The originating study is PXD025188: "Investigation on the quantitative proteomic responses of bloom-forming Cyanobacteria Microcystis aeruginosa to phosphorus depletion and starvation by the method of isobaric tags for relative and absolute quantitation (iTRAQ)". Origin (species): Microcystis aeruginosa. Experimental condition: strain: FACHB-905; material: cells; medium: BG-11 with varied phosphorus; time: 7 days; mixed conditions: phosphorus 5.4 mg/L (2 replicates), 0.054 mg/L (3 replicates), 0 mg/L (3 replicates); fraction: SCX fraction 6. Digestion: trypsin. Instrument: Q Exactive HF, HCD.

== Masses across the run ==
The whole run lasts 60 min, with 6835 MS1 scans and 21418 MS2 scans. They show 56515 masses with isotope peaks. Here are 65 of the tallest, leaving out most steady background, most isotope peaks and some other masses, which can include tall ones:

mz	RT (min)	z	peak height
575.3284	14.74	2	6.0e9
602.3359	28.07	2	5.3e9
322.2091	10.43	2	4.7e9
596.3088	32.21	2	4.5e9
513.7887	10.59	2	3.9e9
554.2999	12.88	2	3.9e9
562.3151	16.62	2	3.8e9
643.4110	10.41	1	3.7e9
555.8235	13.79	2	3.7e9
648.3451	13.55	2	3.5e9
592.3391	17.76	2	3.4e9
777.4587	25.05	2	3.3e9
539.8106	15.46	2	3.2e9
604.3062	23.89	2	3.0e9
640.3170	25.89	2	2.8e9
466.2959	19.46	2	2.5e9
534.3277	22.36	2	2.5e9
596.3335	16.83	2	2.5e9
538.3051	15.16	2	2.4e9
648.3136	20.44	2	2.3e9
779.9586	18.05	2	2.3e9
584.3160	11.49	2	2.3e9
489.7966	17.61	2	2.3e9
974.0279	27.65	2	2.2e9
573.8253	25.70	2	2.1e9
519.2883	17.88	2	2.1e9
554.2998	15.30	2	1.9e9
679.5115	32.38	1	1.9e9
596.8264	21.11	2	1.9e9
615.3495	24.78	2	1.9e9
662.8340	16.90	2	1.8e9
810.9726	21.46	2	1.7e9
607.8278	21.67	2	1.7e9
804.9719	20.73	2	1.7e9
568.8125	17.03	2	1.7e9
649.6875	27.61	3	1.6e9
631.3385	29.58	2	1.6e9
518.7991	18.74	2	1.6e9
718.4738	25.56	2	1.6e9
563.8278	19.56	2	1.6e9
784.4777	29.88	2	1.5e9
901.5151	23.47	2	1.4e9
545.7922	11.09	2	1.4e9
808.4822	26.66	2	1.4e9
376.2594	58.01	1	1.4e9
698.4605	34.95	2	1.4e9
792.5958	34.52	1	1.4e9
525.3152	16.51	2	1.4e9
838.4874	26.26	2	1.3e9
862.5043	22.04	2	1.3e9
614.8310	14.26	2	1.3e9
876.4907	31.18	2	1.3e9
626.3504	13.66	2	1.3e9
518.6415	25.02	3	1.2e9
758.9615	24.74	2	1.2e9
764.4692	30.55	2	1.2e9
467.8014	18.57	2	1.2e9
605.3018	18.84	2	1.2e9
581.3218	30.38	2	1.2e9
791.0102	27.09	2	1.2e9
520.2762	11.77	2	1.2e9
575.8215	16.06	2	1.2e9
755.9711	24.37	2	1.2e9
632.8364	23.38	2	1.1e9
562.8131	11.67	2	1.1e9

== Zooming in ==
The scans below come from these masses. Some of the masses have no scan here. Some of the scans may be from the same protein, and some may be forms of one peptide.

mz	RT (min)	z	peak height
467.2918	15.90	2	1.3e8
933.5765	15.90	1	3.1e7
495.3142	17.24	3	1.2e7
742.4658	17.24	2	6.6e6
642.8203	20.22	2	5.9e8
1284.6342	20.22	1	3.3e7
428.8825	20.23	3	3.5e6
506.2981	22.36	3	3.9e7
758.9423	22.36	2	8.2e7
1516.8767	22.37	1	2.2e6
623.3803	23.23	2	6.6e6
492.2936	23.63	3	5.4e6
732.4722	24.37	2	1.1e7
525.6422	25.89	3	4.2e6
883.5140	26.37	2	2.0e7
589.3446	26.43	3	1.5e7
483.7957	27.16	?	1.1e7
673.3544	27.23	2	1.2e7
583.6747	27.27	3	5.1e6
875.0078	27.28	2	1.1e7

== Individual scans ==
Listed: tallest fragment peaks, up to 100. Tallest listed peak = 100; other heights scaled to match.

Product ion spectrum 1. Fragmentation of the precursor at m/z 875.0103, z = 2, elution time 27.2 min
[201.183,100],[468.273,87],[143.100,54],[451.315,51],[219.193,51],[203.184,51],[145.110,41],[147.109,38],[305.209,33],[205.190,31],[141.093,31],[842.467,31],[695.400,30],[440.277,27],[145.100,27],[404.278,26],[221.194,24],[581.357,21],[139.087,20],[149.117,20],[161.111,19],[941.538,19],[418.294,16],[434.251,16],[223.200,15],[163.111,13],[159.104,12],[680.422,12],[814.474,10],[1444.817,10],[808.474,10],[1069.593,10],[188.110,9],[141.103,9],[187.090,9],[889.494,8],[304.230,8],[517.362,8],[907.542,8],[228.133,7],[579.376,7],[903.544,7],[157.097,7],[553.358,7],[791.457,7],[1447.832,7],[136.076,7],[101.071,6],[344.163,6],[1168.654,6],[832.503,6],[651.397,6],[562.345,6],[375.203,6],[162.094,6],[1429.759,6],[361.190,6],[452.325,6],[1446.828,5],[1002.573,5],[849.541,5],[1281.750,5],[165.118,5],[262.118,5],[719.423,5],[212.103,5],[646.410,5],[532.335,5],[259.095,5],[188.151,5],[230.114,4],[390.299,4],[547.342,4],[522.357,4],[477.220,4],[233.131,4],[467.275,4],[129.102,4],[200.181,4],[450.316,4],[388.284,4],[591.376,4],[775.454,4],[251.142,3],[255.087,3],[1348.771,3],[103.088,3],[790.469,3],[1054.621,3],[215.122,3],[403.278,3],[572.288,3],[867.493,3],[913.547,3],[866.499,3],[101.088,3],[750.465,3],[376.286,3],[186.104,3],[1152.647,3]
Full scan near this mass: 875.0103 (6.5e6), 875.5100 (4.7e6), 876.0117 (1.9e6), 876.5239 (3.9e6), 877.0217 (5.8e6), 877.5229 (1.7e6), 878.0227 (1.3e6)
Peaks accounted for:
y1 +K[+304.2054]: 451.315
y2 +Q: 579.376
y3 +T: 680.422
y4 +Q: 808.474
y5 +V: 907.542
y6 +F: 1054.621
y7 +N: 1168.654
y8 +I: 1281.750
b1 +[+304.2054]-Y: 468.273
b2 +I: 581.357
b3 +N: 695.400
b4 +F: 842.467
b5 +V: 941.538
b6 +Q: 1069.593
y2-NH3: 562.345
y4-H2O: 790.469
y4-NH3: 791.457
b7-H2O: 1152.647
a1: 440.277
a2: 553.358
a4: 814.474
precursor-NH3++: 866.499
internal-INF: 375.203
immonium Q: 101.071
immonium Y: 136.076
whole tag: 305.209
Interpretation: [+304.2054]-YINFVQTQK[+304.2054]
Conf.: high
Protein: gluconokinase (MAE_38500, B0JPU8)

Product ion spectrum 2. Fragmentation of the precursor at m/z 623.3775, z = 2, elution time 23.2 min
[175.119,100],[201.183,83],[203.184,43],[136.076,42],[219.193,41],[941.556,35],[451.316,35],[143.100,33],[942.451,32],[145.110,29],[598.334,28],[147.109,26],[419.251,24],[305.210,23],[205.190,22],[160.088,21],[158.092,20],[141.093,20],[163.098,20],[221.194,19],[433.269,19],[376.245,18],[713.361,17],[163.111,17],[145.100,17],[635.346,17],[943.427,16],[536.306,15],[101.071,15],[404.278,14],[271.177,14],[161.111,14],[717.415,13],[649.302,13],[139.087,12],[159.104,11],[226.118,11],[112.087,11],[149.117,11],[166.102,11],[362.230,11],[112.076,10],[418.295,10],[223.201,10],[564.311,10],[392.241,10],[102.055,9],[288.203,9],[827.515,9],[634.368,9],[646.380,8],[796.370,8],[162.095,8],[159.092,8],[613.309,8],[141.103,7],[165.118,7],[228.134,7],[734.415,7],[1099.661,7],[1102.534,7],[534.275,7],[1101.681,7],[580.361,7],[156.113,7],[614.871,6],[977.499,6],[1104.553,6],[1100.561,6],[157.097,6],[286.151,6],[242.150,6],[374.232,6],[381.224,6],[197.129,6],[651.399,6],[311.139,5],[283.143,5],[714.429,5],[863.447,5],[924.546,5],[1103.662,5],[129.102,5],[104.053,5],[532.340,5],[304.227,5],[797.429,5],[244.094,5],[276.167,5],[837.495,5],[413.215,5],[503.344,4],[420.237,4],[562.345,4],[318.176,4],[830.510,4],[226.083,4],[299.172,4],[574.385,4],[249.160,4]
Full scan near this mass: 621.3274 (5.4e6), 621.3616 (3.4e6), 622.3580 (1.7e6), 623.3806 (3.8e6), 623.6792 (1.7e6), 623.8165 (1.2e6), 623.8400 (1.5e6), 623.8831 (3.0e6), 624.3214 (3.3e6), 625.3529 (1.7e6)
Peaks accounted for:
y1 +R: 175.119
y2 +I: 288.203
y6: 714.429
y7 +L: 827.515
b1 +[+304.2054]-N: 419.251
b2 +L: 532.340
b3 +N: 646.380
b4 +A: 717.415
b5 +I: 830.510
y1-NH3: 158.092
y2-NH3: 271.177
precursor-NH3++: 614.871
immonium Q: 101.071
immonium R-NH3: 112.087
Interpretation: [+304.2054]-NLNAIQIR
Conf.: high
Protein: gluconokinase (MAE_38500, B0JPU8)

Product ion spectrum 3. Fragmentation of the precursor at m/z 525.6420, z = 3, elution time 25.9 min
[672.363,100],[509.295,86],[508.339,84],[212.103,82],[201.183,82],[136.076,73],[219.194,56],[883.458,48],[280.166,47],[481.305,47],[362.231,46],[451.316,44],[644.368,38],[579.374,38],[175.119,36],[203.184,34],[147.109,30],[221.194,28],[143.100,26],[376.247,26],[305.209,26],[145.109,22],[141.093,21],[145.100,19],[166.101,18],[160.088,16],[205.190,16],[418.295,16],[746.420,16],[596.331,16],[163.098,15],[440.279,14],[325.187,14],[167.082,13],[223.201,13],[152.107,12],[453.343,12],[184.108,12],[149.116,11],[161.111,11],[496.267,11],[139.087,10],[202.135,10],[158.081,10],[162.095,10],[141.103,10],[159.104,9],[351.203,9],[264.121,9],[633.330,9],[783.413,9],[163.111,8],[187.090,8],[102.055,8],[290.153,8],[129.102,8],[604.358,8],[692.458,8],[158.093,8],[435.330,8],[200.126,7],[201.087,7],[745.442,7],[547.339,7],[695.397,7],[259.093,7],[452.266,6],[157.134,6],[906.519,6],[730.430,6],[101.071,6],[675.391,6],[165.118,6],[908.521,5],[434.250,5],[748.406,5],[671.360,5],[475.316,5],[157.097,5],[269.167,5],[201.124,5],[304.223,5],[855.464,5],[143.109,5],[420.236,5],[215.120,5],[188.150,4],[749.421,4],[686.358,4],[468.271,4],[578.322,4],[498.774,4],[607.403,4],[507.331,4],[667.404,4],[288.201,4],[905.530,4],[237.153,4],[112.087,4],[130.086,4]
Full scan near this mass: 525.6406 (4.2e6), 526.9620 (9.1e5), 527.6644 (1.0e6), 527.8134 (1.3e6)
Peaks accounted for:
y1 +K[+304.2054]: 451.316
y2 +G: 508.339
y3 +A: 579.374
y4 +L: 692.458
b1 +[+304.2054]-G: 362.231
b2 +F: 509.295
b3 +Y: 672.363
b5 +PN: 883.458
a2: 481.305
a3: 644.368
a5: 855.464
internal-PNL: 325.187
immonium Y: 136.076
whole tag: 305.209
Interpretation: [+304.2054]-GFYPNLAGK[+304.2054]
Conf.: high
Protein: Photosystem II extrinsic protein U (psbU, B0JNP1)

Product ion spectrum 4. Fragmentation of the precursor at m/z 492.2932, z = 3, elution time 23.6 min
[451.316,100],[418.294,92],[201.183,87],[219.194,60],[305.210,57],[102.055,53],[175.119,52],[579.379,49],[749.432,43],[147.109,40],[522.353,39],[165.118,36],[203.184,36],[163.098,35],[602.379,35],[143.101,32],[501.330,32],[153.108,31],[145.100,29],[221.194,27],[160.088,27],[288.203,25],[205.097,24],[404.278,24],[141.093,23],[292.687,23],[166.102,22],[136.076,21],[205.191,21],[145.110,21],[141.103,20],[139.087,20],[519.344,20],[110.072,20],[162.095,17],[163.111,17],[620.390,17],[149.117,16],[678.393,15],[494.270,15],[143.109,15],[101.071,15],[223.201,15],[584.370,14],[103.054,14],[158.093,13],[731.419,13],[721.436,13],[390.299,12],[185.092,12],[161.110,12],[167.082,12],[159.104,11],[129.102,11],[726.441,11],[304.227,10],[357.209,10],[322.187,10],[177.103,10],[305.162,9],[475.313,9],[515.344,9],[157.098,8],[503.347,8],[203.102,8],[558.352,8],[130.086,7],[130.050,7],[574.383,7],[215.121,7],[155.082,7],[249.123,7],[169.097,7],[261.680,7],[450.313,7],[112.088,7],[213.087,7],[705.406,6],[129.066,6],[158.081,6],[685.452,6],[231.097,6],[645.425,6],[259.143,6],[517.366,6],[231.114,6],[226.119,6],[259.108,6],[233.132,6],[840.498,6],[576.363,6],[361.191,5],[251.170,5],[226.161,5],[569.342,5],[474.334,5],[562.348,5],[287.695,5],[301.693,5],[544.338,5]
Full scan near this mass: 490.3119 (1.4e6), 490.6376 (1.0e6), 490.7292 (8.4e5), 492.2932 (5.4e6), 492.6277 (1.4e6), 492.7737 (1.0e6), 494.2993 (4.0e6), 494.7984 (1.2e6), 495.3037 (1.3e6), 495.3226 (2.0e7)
Peaks accounted for:
y1 +K[+304.2054]: 451.316
y1++: 226.161
y2 +A: 522.353
y2++: 261.680
y3 +G: 579.379
y4 +F: 726.441
b1 +[+304.2054]-L: 418.294
b2 +T: 519.344
b3 +T: 620.390
b4 +E: 749.432
y3-NH3: 562.348
b2-H2O: 501.330
b3-H2O: 602.379
b4-H2O: 731.419
a1: 390.299
a4: 721.436
immonium E: 102.055
whole tag: 305.210
Interpretation: [+304.2054]-LTTEFGAK[+304.2054]
Conf.: high
Protein: Photosystem II extrinsic protein U (psbU, B0JNP1)

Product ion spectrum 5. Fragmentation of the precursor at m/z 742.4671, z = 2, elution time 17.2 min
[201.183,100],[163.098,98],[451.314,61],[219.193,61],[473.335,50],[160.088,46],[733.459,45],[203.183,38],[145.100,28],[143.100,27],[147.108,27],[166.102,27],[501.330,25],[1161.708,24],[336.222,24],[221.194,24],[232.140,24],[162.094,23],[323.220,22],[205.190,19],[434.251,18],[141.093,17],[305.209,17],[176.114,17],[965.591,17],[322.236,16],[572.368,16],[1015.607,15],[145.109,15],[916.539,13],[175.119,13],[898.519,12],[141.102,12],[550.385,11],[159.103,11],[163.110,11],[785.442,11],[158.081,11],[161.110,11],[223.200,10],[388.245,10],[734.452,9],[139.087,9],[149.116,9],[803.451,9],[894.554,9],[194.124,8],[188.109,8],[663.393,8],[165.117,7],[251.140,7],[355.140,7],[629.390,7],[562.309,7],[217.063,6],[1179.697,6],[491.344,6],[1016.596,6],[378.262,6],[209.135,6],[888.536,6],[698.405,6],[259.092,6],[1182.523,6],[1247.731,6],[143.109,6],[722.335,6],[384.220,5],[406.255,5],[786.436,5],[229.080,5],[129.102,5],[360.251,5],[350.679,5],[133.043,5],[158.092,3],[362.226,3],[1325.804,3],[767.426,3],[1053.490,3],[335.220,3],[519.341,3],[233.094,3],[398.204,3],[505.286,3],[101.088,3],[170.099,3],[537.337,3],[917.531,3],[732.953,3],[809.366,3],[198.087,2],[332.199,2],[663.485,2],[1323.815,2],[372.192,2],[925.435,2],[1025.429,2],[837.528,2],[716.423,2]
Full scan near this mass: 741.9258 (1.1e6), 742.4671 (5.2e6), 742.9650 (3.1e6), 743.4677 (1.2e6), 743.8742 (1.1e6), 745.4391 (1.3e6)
Peaks accounted for:
y1 +K[+304.2054]: 451.314
y2 +V: 550.385
y5 +SSL: 837.528
y6 +G: 894.554
y7 +A: 965.591
b1 +[+304.2054]-T: 406.255
b2 +I: 519.341
b2-H2O: 501.330
b3-H2O: 572.368
b4-H2O: 629.390
b5-H2O: 716.423
b6-H2O: 803.451
b7-H2O: 916.539
b8-H2O: 1015.607
a1: 378.262
a2: 491.344
precursor-H2O++: 733.459
whole tag: 305.209
Interpretation: [+304.2054]-TIAGSSLVK[+304.2054]
Conf.: high
Protein: Arginine biosynthesis bifunctional protein ArgJ (argJ, B0JYC7)

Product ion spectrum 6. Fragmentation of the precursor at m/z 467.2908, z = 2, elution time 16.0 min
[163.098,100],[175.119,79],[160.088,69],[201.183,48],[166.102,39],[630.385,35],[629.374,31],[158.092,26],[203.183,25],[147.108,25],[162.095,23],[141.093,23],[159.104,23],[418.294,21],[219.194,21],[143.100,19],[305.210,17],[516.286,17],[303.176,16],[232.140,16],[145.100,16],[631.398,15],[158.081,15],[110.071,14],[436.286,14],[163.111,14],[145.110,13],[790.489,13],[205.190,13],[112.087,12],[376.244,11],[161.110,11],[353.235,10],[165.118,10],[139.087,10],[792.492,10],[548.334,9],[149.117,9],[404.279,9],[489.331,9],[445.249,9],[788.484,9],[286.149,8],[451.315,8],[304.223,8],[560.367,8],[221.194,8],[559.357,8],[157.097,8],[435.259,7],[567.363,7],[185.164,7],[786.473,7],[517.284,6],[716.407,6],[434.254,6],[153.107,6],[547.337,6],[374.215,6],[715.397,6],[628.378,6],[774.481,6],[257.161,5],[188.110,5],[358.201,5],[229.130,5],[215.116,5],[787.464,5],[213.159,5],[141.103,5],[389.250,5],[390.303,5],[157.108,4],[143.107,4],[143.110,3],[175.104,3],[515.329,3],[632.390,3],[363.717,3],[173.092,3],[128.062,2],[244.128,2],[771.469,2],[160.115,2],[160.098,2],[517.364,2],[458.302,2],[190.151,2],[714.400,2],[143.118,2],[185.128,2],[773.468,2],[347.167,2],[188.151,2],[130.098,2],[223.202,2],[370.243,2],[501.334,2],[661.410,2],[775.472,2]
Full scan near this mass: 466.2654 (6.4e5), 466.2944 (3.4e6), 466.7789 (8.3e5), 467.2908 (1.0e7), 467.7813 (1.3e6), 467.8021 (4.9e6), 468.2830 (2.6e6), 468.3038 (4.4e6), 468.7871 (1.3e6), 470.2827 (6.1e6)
Peaks accounted for:
y1 +R: 175.119
y2 +G: 232.140
y3 +A: 303.176
y4 +A: 374.215
y5 +A: 445.249
y6 +A: 516.286
b1 +[+304.2054]-I: 418.294
b2 +A: 489.331
b3 +A: 560.367
b4 +A: 631.398
y1-H2O: 157.108
y1-NH3: 158.092
y2-NH3: 215.116
y3-NH3: 286.149
a1: 390.303
immonium R-NH3: 112.087
whole tag: 305.210
Interpretation: [+304.2054]-IAAAAGR
Conf.: high
Protein: Arginine biosynthesis bifunctional protein ArgJ (argJ, B0JYC7)

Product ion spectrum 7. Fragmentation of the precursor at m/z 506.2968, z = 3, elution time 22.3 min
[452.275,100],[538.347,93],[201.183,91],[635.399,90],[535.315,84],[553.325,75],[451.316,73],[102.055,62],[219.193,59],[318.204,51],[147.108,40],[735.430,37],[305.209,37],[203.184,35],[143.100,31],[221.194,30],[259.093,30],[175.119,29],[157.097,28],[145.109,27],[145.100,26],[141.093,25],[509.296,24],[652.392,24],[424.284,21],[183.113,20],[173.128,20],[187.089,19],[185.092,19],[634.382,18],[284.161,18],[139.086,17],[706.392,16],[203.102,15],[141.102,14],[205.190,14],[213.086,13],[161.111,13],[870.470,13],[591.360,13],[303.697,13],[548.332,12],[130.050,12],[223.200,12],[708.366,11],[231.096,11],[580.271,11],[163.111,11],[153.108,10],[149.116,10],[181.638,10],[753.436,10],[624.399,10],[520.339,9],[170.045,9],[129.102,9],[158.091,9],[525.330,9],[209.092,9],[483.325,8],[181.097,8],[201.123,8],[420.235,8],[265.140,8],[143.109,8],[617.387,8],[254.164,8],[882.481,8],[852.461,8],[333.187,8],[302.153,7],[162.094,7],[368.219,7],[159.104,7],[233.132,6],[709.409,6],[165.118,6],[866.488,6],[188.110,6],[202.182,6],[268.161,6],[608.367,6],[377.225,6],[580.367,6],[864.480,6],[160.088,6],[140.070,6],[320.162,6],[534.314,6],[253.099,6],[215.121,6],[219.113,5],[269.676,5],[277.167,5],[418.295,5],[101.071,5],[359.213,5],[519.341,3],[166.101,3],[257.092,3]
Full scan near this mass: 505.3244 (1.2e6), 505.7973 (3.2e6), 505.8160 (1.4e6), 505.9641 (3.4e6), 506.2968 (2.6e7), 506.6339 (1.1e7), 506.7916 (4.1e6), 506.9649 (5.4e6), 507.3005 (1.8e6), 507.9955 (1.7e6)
Peaks accounted for:
y1 +K[+304.2054]: 451.316
y2 +S: 538.347
y2++: 269.676
y3 +P: 635.399
y3++: 318.204
b1 +[+304.2054]-F: 452.275
b2 +T: 553.325
b3 +V: 652.392
b4 +T: 753.436
b5 +E: 882.481
y2-H2O: 520.339
y3-H2O: 617.387
b2-H2O: 535.315
b3-H2O: 634.382
b4-H2O: 735.430
b5-H2O: 864.480
a1: 424.284
a2: 525.330
a3: 624.399
immonium E: 102.055
whole tag: 305.209
Interpretation: [+304.2054]-FTVTEPSK[+304.2054]
Conf.: high
Protein: Photosystem II extrinsic protein U (psbU, B0JNP1)

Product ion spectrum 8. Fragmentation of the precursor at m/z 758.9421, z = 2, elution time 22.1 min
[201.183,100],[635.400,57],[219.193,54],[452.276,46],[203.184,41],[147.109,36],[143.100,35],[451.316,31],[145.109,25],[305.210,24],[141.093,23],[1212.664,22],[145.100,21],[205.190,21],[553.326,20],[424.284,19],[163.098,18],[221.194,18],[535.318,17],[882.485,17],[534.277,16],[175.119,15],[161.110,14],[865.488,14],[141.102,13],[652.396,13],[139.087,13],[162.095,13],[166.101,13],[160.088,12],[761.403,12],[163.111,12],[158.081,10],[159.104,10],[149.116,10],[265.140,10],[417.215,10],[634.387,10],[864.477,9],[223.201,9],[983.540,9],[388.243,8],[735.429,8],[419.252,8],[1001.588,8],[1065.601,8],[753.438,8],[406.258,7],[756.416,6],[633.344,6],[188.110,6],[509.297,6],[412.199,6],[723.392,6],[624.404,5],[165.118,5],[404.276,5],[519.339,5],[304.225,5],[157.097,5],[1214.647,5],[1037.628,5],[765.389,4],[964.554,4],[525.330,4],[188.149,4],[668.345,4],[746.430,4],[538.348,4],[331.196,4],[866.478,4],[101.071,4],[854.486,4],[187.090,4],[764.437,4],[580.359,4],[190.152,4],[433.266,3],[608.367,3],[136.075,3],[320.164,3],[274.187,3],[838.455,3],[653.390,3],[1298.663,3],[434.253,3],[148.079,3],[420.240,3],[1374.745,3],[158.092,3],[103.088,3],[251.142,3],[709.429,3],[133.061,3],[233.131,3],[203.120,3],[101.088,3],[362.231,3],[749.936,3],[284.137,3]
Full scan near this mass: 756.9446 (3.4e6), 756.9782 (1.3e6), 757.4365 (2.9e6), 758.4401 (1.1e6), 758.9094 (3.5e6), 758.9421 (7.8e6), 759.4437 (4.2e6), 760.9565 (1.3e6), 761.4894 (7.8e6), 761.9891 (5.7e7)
The same neutral mass as scan 7, at another charge and at about the same time. The peaks in common include that scan's b1, b2, b3, b4, b5, y1, y2 and y3.
Peaks accounted for:
y1 +K[+304.2054]: 451.316
y2 +S: 538.348
y3 +P: 635.400
y4 +E: 764.437
y5 +T: 865.488
y6 +V: 964.554
y7 +T: 1065.601
b1 +[+304.2054]-F: 452.276
b2 +T: 553.326
b3 +V: 652.396
b4 +T: 753.438
b5 +E: 882.485
y4-H2O: 746.430
b2-H2O: 535.318
b3-H2O: 634.387
b4-H2O: 735.429
b5-H2O: 864.477
a1: 424.284
a2: 525.330
a3: 624.404
a5: 854.486
precursor-H2O++: 749.936
whole tag: 305.210
Interpretation: [+304.2054]-FTVTEPSK[+304.2054]
Conf.: high
Protein: Photosystem II extrinsic protein U (psbU, B0JNP1)

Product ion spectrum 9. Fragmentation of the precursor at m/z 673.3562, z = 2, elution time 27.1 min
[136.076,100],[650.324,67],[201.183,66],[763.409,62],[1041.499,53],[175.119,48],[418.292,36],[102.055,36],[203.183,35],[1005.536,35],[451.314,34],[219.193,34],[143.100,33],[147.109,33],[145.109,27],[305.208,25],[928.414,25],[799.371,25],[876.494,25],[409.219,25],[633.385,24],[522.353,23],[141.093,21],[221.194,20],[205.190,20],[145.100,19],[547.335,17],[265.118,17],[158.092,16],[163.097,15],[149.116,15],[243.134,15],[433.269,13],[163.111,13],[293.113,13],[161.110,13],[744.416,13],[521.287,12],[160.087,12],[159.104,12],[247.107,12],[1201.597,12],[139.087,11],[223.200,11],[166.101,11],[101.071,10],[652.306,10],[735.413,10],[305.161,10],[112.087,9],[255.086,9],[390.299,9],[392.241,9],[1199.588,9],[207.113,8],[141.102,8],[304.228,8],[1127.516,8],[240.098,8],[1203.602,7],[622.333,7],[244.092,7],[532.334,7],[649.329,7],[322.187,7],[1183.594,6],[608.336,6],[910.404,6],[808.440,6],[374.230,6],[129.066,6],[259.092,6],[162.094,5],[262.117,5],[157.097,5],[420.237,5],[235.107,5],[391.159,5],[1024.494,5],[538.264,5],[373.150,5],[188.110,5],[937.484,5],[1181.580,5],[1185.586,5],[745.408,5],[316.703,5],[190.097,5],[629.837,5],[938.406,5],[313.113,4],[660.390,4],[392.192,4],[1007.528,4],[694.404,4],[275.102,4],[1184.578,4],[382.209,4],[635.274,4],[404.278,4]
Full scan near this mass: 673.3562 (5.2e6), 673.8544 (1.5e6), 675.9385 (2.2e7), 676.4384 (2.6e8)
Peaks accounted for:
y1 +R: 175.119
y2 +F: 322.187
y3 +S: 409.219
y4 +E: 538.264
y5 +N: 652.306
y6 +F: 799.371
y7 +E: 928.414
b1 +[+304.2054]-I: 418.292
b2 +E: 547.335
b3 +F: 694.404
b4 +N: 808.440
b5 +E: 937.484
y1-NH3: 158.092
y2-NH3: 305.161
y3-NH3: 392.192
y5-NH3: 635.274
y7-H2O: 910.404
a1: 390.299
immonium E: 102.055
immonium R-NH3: 112.087
Interpretation: [+304.2054]-IEFNESFR
Conf.: high
Protein: gluconokinase (MAE_38500, B0JPU8)

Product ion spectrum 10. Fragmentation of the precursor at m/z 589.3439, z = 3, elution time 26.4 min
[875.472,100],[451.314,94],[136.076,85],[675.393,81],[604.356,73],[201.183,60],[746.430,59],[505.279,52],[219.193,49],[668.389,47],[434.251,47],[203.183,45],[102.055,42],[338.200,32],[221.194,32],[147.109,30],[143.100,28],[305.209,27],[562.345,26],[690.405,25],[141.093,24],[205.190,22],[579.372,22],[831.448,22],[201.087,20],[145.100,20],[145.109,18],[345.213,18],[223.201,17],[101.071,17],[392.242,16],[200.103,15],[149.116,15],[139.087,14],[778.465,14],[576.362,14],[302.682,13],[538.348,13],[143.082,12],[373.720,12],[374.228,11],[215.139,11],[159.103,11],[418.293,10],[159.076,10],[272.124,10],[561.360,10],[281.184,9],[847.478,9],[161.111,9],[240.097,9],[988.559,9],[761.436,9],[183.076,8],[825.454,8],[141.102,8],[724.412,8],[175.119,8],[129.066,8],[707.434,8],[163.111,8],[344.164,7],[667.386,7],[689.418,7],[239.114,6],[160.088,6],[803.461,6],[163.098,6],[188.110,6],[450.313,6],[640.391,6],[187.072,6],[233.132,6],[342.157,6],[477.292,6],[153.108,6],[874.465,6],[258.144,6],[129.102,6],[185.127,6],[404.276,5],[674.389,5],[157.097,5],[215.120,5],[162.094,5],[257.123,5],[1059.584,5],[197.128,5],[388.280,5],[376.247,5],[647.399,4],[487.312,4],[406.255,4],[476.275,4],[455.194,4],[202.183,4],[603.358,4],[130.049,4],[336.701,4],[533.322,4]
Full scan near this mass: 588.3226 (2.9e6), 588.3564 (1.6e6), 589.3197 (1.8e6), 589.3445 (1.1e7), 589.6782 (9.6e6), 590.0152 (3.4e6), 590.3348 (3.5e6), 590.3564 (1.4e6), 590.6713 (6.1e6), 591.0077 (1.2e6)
Peaks accounted for:
y1 +K[+304.2054]: 451.314
y2 +Q: 579.372
y3 +Q: 707.434
y4 +A: 778.465
b1 +[+304.2054]-E: 434.251
b3 +AV: 604.356
b4 +A: 675.393
b5 +A: 746.430
b6 +E: 875.472
b7 +I: 988.559
b8 +A: 1059.584
y2-H2O: 561.360
y2-NH3: 562.345
y3-H2O: 689.418
y3-NH3: 690.405
y4-NH3: 761.436
a1: 406.255
a2: 477.292
a3: 576.362
a4: 647.399
a6: 847.478
internal-AAE: 272.124
immonium Q: 101.071
immonium E: 102.055
whole tag: 305.209
Interpretation: [+304.2054]-EAVAAEIAQQK[+304.2054]
Conf.: high
Protein: ATP synthase subunit b' (atpF2, B0JWU8)

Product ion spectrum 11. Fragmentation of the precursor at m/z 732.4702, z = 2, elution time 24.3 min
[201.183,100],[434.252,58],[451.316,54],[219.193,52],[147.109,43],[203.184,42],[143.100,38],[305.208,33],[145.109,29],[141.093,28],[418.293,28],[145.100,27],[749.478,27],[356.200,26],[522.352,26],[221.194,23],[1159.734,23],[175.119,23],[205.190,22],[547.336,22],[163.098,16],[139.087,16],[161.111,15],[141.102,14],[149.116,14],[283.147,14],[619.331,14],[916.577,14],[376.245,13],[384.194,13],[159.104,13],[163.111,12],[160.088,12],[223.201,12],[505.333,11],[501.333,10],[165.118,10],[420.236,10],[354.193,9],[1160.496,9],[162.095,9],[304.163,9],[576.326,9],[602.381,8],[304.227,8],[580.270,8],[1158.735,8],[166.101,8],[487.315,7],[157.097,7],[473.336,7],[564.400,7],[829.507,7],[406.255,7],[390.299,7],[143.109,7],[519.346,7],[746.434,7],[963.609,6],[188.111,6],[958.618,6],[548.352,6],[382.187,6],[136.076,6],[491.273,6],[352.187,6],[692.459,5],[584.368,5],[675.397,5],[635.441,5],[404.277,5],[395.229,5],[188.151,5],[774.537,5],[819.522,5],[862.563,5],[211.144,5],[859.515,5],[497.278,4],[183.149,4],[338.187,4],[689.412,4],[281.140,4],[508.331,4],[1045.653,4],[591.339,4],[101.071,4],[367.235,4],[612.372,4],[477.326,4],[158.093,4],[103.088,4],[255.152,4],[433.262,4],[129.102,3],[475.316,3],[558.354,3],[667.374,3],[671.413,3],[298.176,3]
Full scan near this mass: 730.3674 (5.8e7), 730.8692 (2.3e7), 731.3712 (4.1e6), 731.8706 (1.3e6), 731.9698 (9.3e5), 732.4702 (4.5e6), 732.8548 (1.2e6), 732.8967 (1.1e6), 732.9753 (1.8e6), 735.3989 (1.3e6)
Peaks accounted for:
y1 +K[+304.2054]: 451.316
y2 +A: 522.352
y3 +I: 635.441
y4 +G: 692.459
y5 +G: 749.478
y6 +I: 862.563
y7 +T: 963.609
b2 +[+304.2054]-PV: 501.333
b3 +T: 602.381
b6 +IGG: 829.507
y2-NH3: 505.333
y8-NH3: 1045.653
b3-H2O: 584.368
a2: 473.336
Interpretation: [+304.2054]-PVTIGGIAK[+304.2054]
Conf.: fairly high
Protein: Arginine biosynthesis bifunctional protein ArgJ (argJ, B0JYC7)

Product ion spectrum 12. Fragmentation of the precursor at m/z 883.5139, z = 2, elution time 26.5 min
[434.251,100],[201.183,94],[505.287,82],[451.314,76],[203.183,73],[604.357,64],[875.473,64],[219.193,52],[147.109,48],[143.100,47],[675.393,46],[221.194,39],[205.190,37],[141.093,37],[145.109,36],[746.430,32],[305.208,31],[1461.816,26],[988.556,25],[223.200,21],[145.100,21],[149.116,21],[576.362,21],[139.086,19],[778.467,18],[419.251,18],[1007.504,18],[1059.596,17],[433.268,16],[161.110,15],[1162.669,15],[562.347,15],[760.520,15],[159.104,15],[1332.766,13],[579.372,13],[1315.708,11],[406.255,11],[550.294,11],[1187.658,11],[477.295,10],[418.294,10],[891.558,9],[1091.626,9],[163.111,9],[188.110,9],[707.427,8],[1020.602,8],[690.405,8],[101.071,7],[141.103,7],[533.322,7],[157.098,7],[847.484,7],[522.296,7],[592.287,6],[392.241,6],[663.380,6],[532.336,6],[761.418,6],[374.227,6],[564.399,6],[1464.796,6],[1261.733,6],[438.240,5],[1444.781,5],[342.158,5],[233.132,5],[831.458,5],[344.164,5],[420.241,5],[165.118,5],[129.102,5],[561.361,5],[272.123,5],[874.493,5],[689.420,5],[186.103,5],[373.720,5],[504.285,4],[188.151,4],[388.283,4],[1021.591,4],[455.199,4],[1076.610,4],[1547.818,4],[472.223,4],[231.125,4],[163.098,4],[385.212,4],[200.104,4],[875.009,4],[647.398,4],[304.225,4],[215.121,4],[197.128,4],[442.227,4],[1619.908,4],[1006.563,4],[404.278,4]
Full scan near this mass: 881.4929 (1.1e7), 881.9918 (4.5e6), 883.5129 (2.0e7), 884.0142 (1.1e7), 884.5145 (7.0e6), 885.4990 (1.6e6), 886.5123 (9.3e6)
The same neutral mass as scan 10, at another charge and at about the same time. Shared peaks include that scan's b5, b6, b7, b8, y1, y2, y3 and y4.
Peaks accounted for:
y1 +K[+304.2054]: 451.314
y2 +Q: 579.372
y3 +Q: 707.427
y4 +A: 778.467
y5 +I: 891.558
y6 +E: 1020.602
y7 +A: 1091.626
y8 +A: 1162.669
y9 +V: 1261.733
y10 +A: 1332.766
b1 +[+304.2054]-E: 434.251
b2 +A: 505.287
b3 +V: 604.357
b4 +A: 675.393
b5 +A: 746.430
b6 +E: 875.473
b7 +I: 988.556
b8 +A: 1059.596
b9 +Q: 1187.658
b10 +Q: 1315.708
y2-H2O: 561.361
y2-NH3: 562.347
y3-H2O: 689.420
y3-NH3: 690.405
a1: 406.255
a2: 477.295
a3: 576.362
a4: 647.398
precursor-H2O++: 874.493
precursor-NH3++: 875.009
internal-AQ: 200.104
internal-AAE: 272.123
internal-EIAQ: 442.227
immonium Q: 101.071
whole tag: 305.208
Interpretation: [+304.2054]-EAVAAEIAQQK[+304.2054]
Conf.: high
Protein: ATP synthase subunit b' (atpF2, B0JWU8)

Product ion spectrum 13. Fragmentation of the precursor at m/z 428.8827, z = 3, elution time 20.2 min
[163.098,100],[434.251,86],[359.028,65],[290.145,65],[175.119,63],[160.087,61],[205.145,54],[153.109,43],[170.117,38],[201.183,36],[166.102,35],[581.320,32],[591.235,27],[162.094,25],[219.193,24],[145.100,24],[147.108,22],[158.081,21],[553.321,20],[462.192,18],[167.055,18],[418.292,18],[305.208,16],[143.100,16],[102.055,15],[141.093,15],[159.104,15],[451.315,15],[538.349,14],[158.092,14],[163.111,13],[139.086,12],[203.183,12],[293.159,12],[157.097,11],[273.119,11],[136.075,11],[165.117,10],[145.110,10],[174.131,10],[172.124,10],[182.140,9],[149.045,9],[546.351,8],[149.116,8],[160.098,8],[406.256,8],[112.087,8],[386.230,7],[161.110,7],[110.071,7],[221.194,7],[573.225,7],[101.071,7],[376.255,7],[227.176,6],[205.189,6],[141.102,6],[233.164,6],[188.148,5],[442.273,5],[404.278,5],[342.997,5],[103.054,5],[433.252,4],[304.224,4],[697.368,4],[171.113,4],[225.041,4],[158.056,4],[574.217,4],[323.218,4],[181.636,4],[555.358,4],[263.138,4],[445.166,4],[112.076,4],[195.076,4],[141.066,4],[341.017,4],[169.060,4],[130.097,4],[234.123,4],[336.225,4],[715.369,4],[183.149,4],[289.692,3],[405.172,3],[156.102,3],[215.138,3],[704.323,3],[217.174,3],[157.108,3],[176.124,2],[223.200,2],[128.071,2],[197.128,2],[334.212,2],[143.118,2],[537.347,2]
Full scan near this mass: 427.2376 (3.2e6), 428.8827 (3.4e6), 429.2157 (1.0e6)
Peaks accounted for:
y1 +R: 175.119
y2 +D: 290.145
y3 +D: 405.172
y4 +G: 462.192
y5 +E: 591.235
y6 +I: 704.323
b1 +[+304.2054]-E: 434.251
b2 +F: 581.320
y1-H2O: 157.108
y1-NH3: 158.092
y2-NH3: 273.119
y4-NH3: 445.166
y5-H2O: 573.225
a1: 406.256
immonium E: 102.055
immonium R-NH3: 112.087
y1 isotope: 176.124
Interpretation: [+304.2054]-EFIEGDDR
Conf.: high
Protein: Photosystem II extrinsic protein U (psbU, B0JNP1)

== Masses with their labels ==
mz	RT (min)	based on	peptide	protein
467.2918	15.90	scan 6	[+304.2054]-IAAAAGR	argJ
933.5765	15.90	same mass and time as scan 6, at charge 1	[+304.2054]-IAAAAGR	argJ
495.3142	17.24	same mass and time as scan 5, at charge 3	[+304.2054]-TIAGSSLVK[+304.2054]	argJ
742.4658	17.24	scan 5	[+304.2054]-TIAGSSLVK[+304.2054]	argJ
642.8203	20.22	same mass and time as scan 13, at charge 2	[+304.2054]-EFIEGDDR	psbU
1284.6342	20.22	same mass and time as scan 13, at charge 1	[+304.2054]-EFIEGDDR	psbU
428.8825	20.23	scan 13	[+304.2054]-EFIEGDDR	psbU
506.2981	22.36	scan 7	[+304.2054]-FTVTEPSK[+304.2054]	psbU
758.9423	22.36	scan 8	[+304.2054]-FTVTEPSK[+304.2054]	psbU
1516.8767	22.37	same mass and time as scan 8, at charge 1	[+304.2054]-FTVTEPSK[+304.2054]	psbU
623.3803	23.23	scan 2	[+304.2054]-NLNAIQIR	gluconokinase (B0JPU8)
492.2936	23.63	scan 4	[+304.2054]-LTTEFGAK[+304.2054]	psbU
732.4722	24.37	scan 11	[+304.2054]-PVTIGGIAK[+304.2054]	argJ
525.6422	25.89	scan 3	[+304.2054]-GFYPNLAGK[+304.2054]	psbU
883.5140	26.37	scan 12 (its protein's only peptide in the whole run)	[+304.2054]-EAVAAEIAQQK[+304.2054]	atpF2 (rests on one peptide)
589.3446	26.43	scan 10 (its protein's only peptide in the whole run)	[+304.2054]-EAVAAEIAQQK[+304.2054]	atpF2 (rests on one peptide)
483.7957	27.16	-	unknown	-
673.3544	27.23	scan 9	[+304.2054]-IEFNESFR	gluconokinase (B0JPU8)
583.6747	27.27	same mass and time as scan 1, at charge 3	[+304.2054]-YINFVQTQK[+304.2054]	gluconokinase (B0JPU8)
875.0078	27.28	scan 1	[+304.2054]-YINFVQTQK[+304.2054]	gluconokinase (B0JPU8)

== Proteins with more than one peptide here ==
- Scans 1, 2 and 9: 3 peptides of gluconokinase (MAE_38500, B0JPU8). These scans cover residues 174-182, 236-243 and 358-365 of its 508 residues.
- Scans 3, 4, 7, 8 and 13: 4 peptides of Photosystem II extrinsic protein U (psbU, B0JNP1). These scans cover residues 49-56, 72-80 and 114-129 of its 135 residues.
- Scans 5, 6 and 11: 3 peptides of Arginine biosynthesis bifunctional protein ArgJ (argJ, B0JYC7). These scans cover residues 172-180, 302-310 and 323-329 of its 413 residues.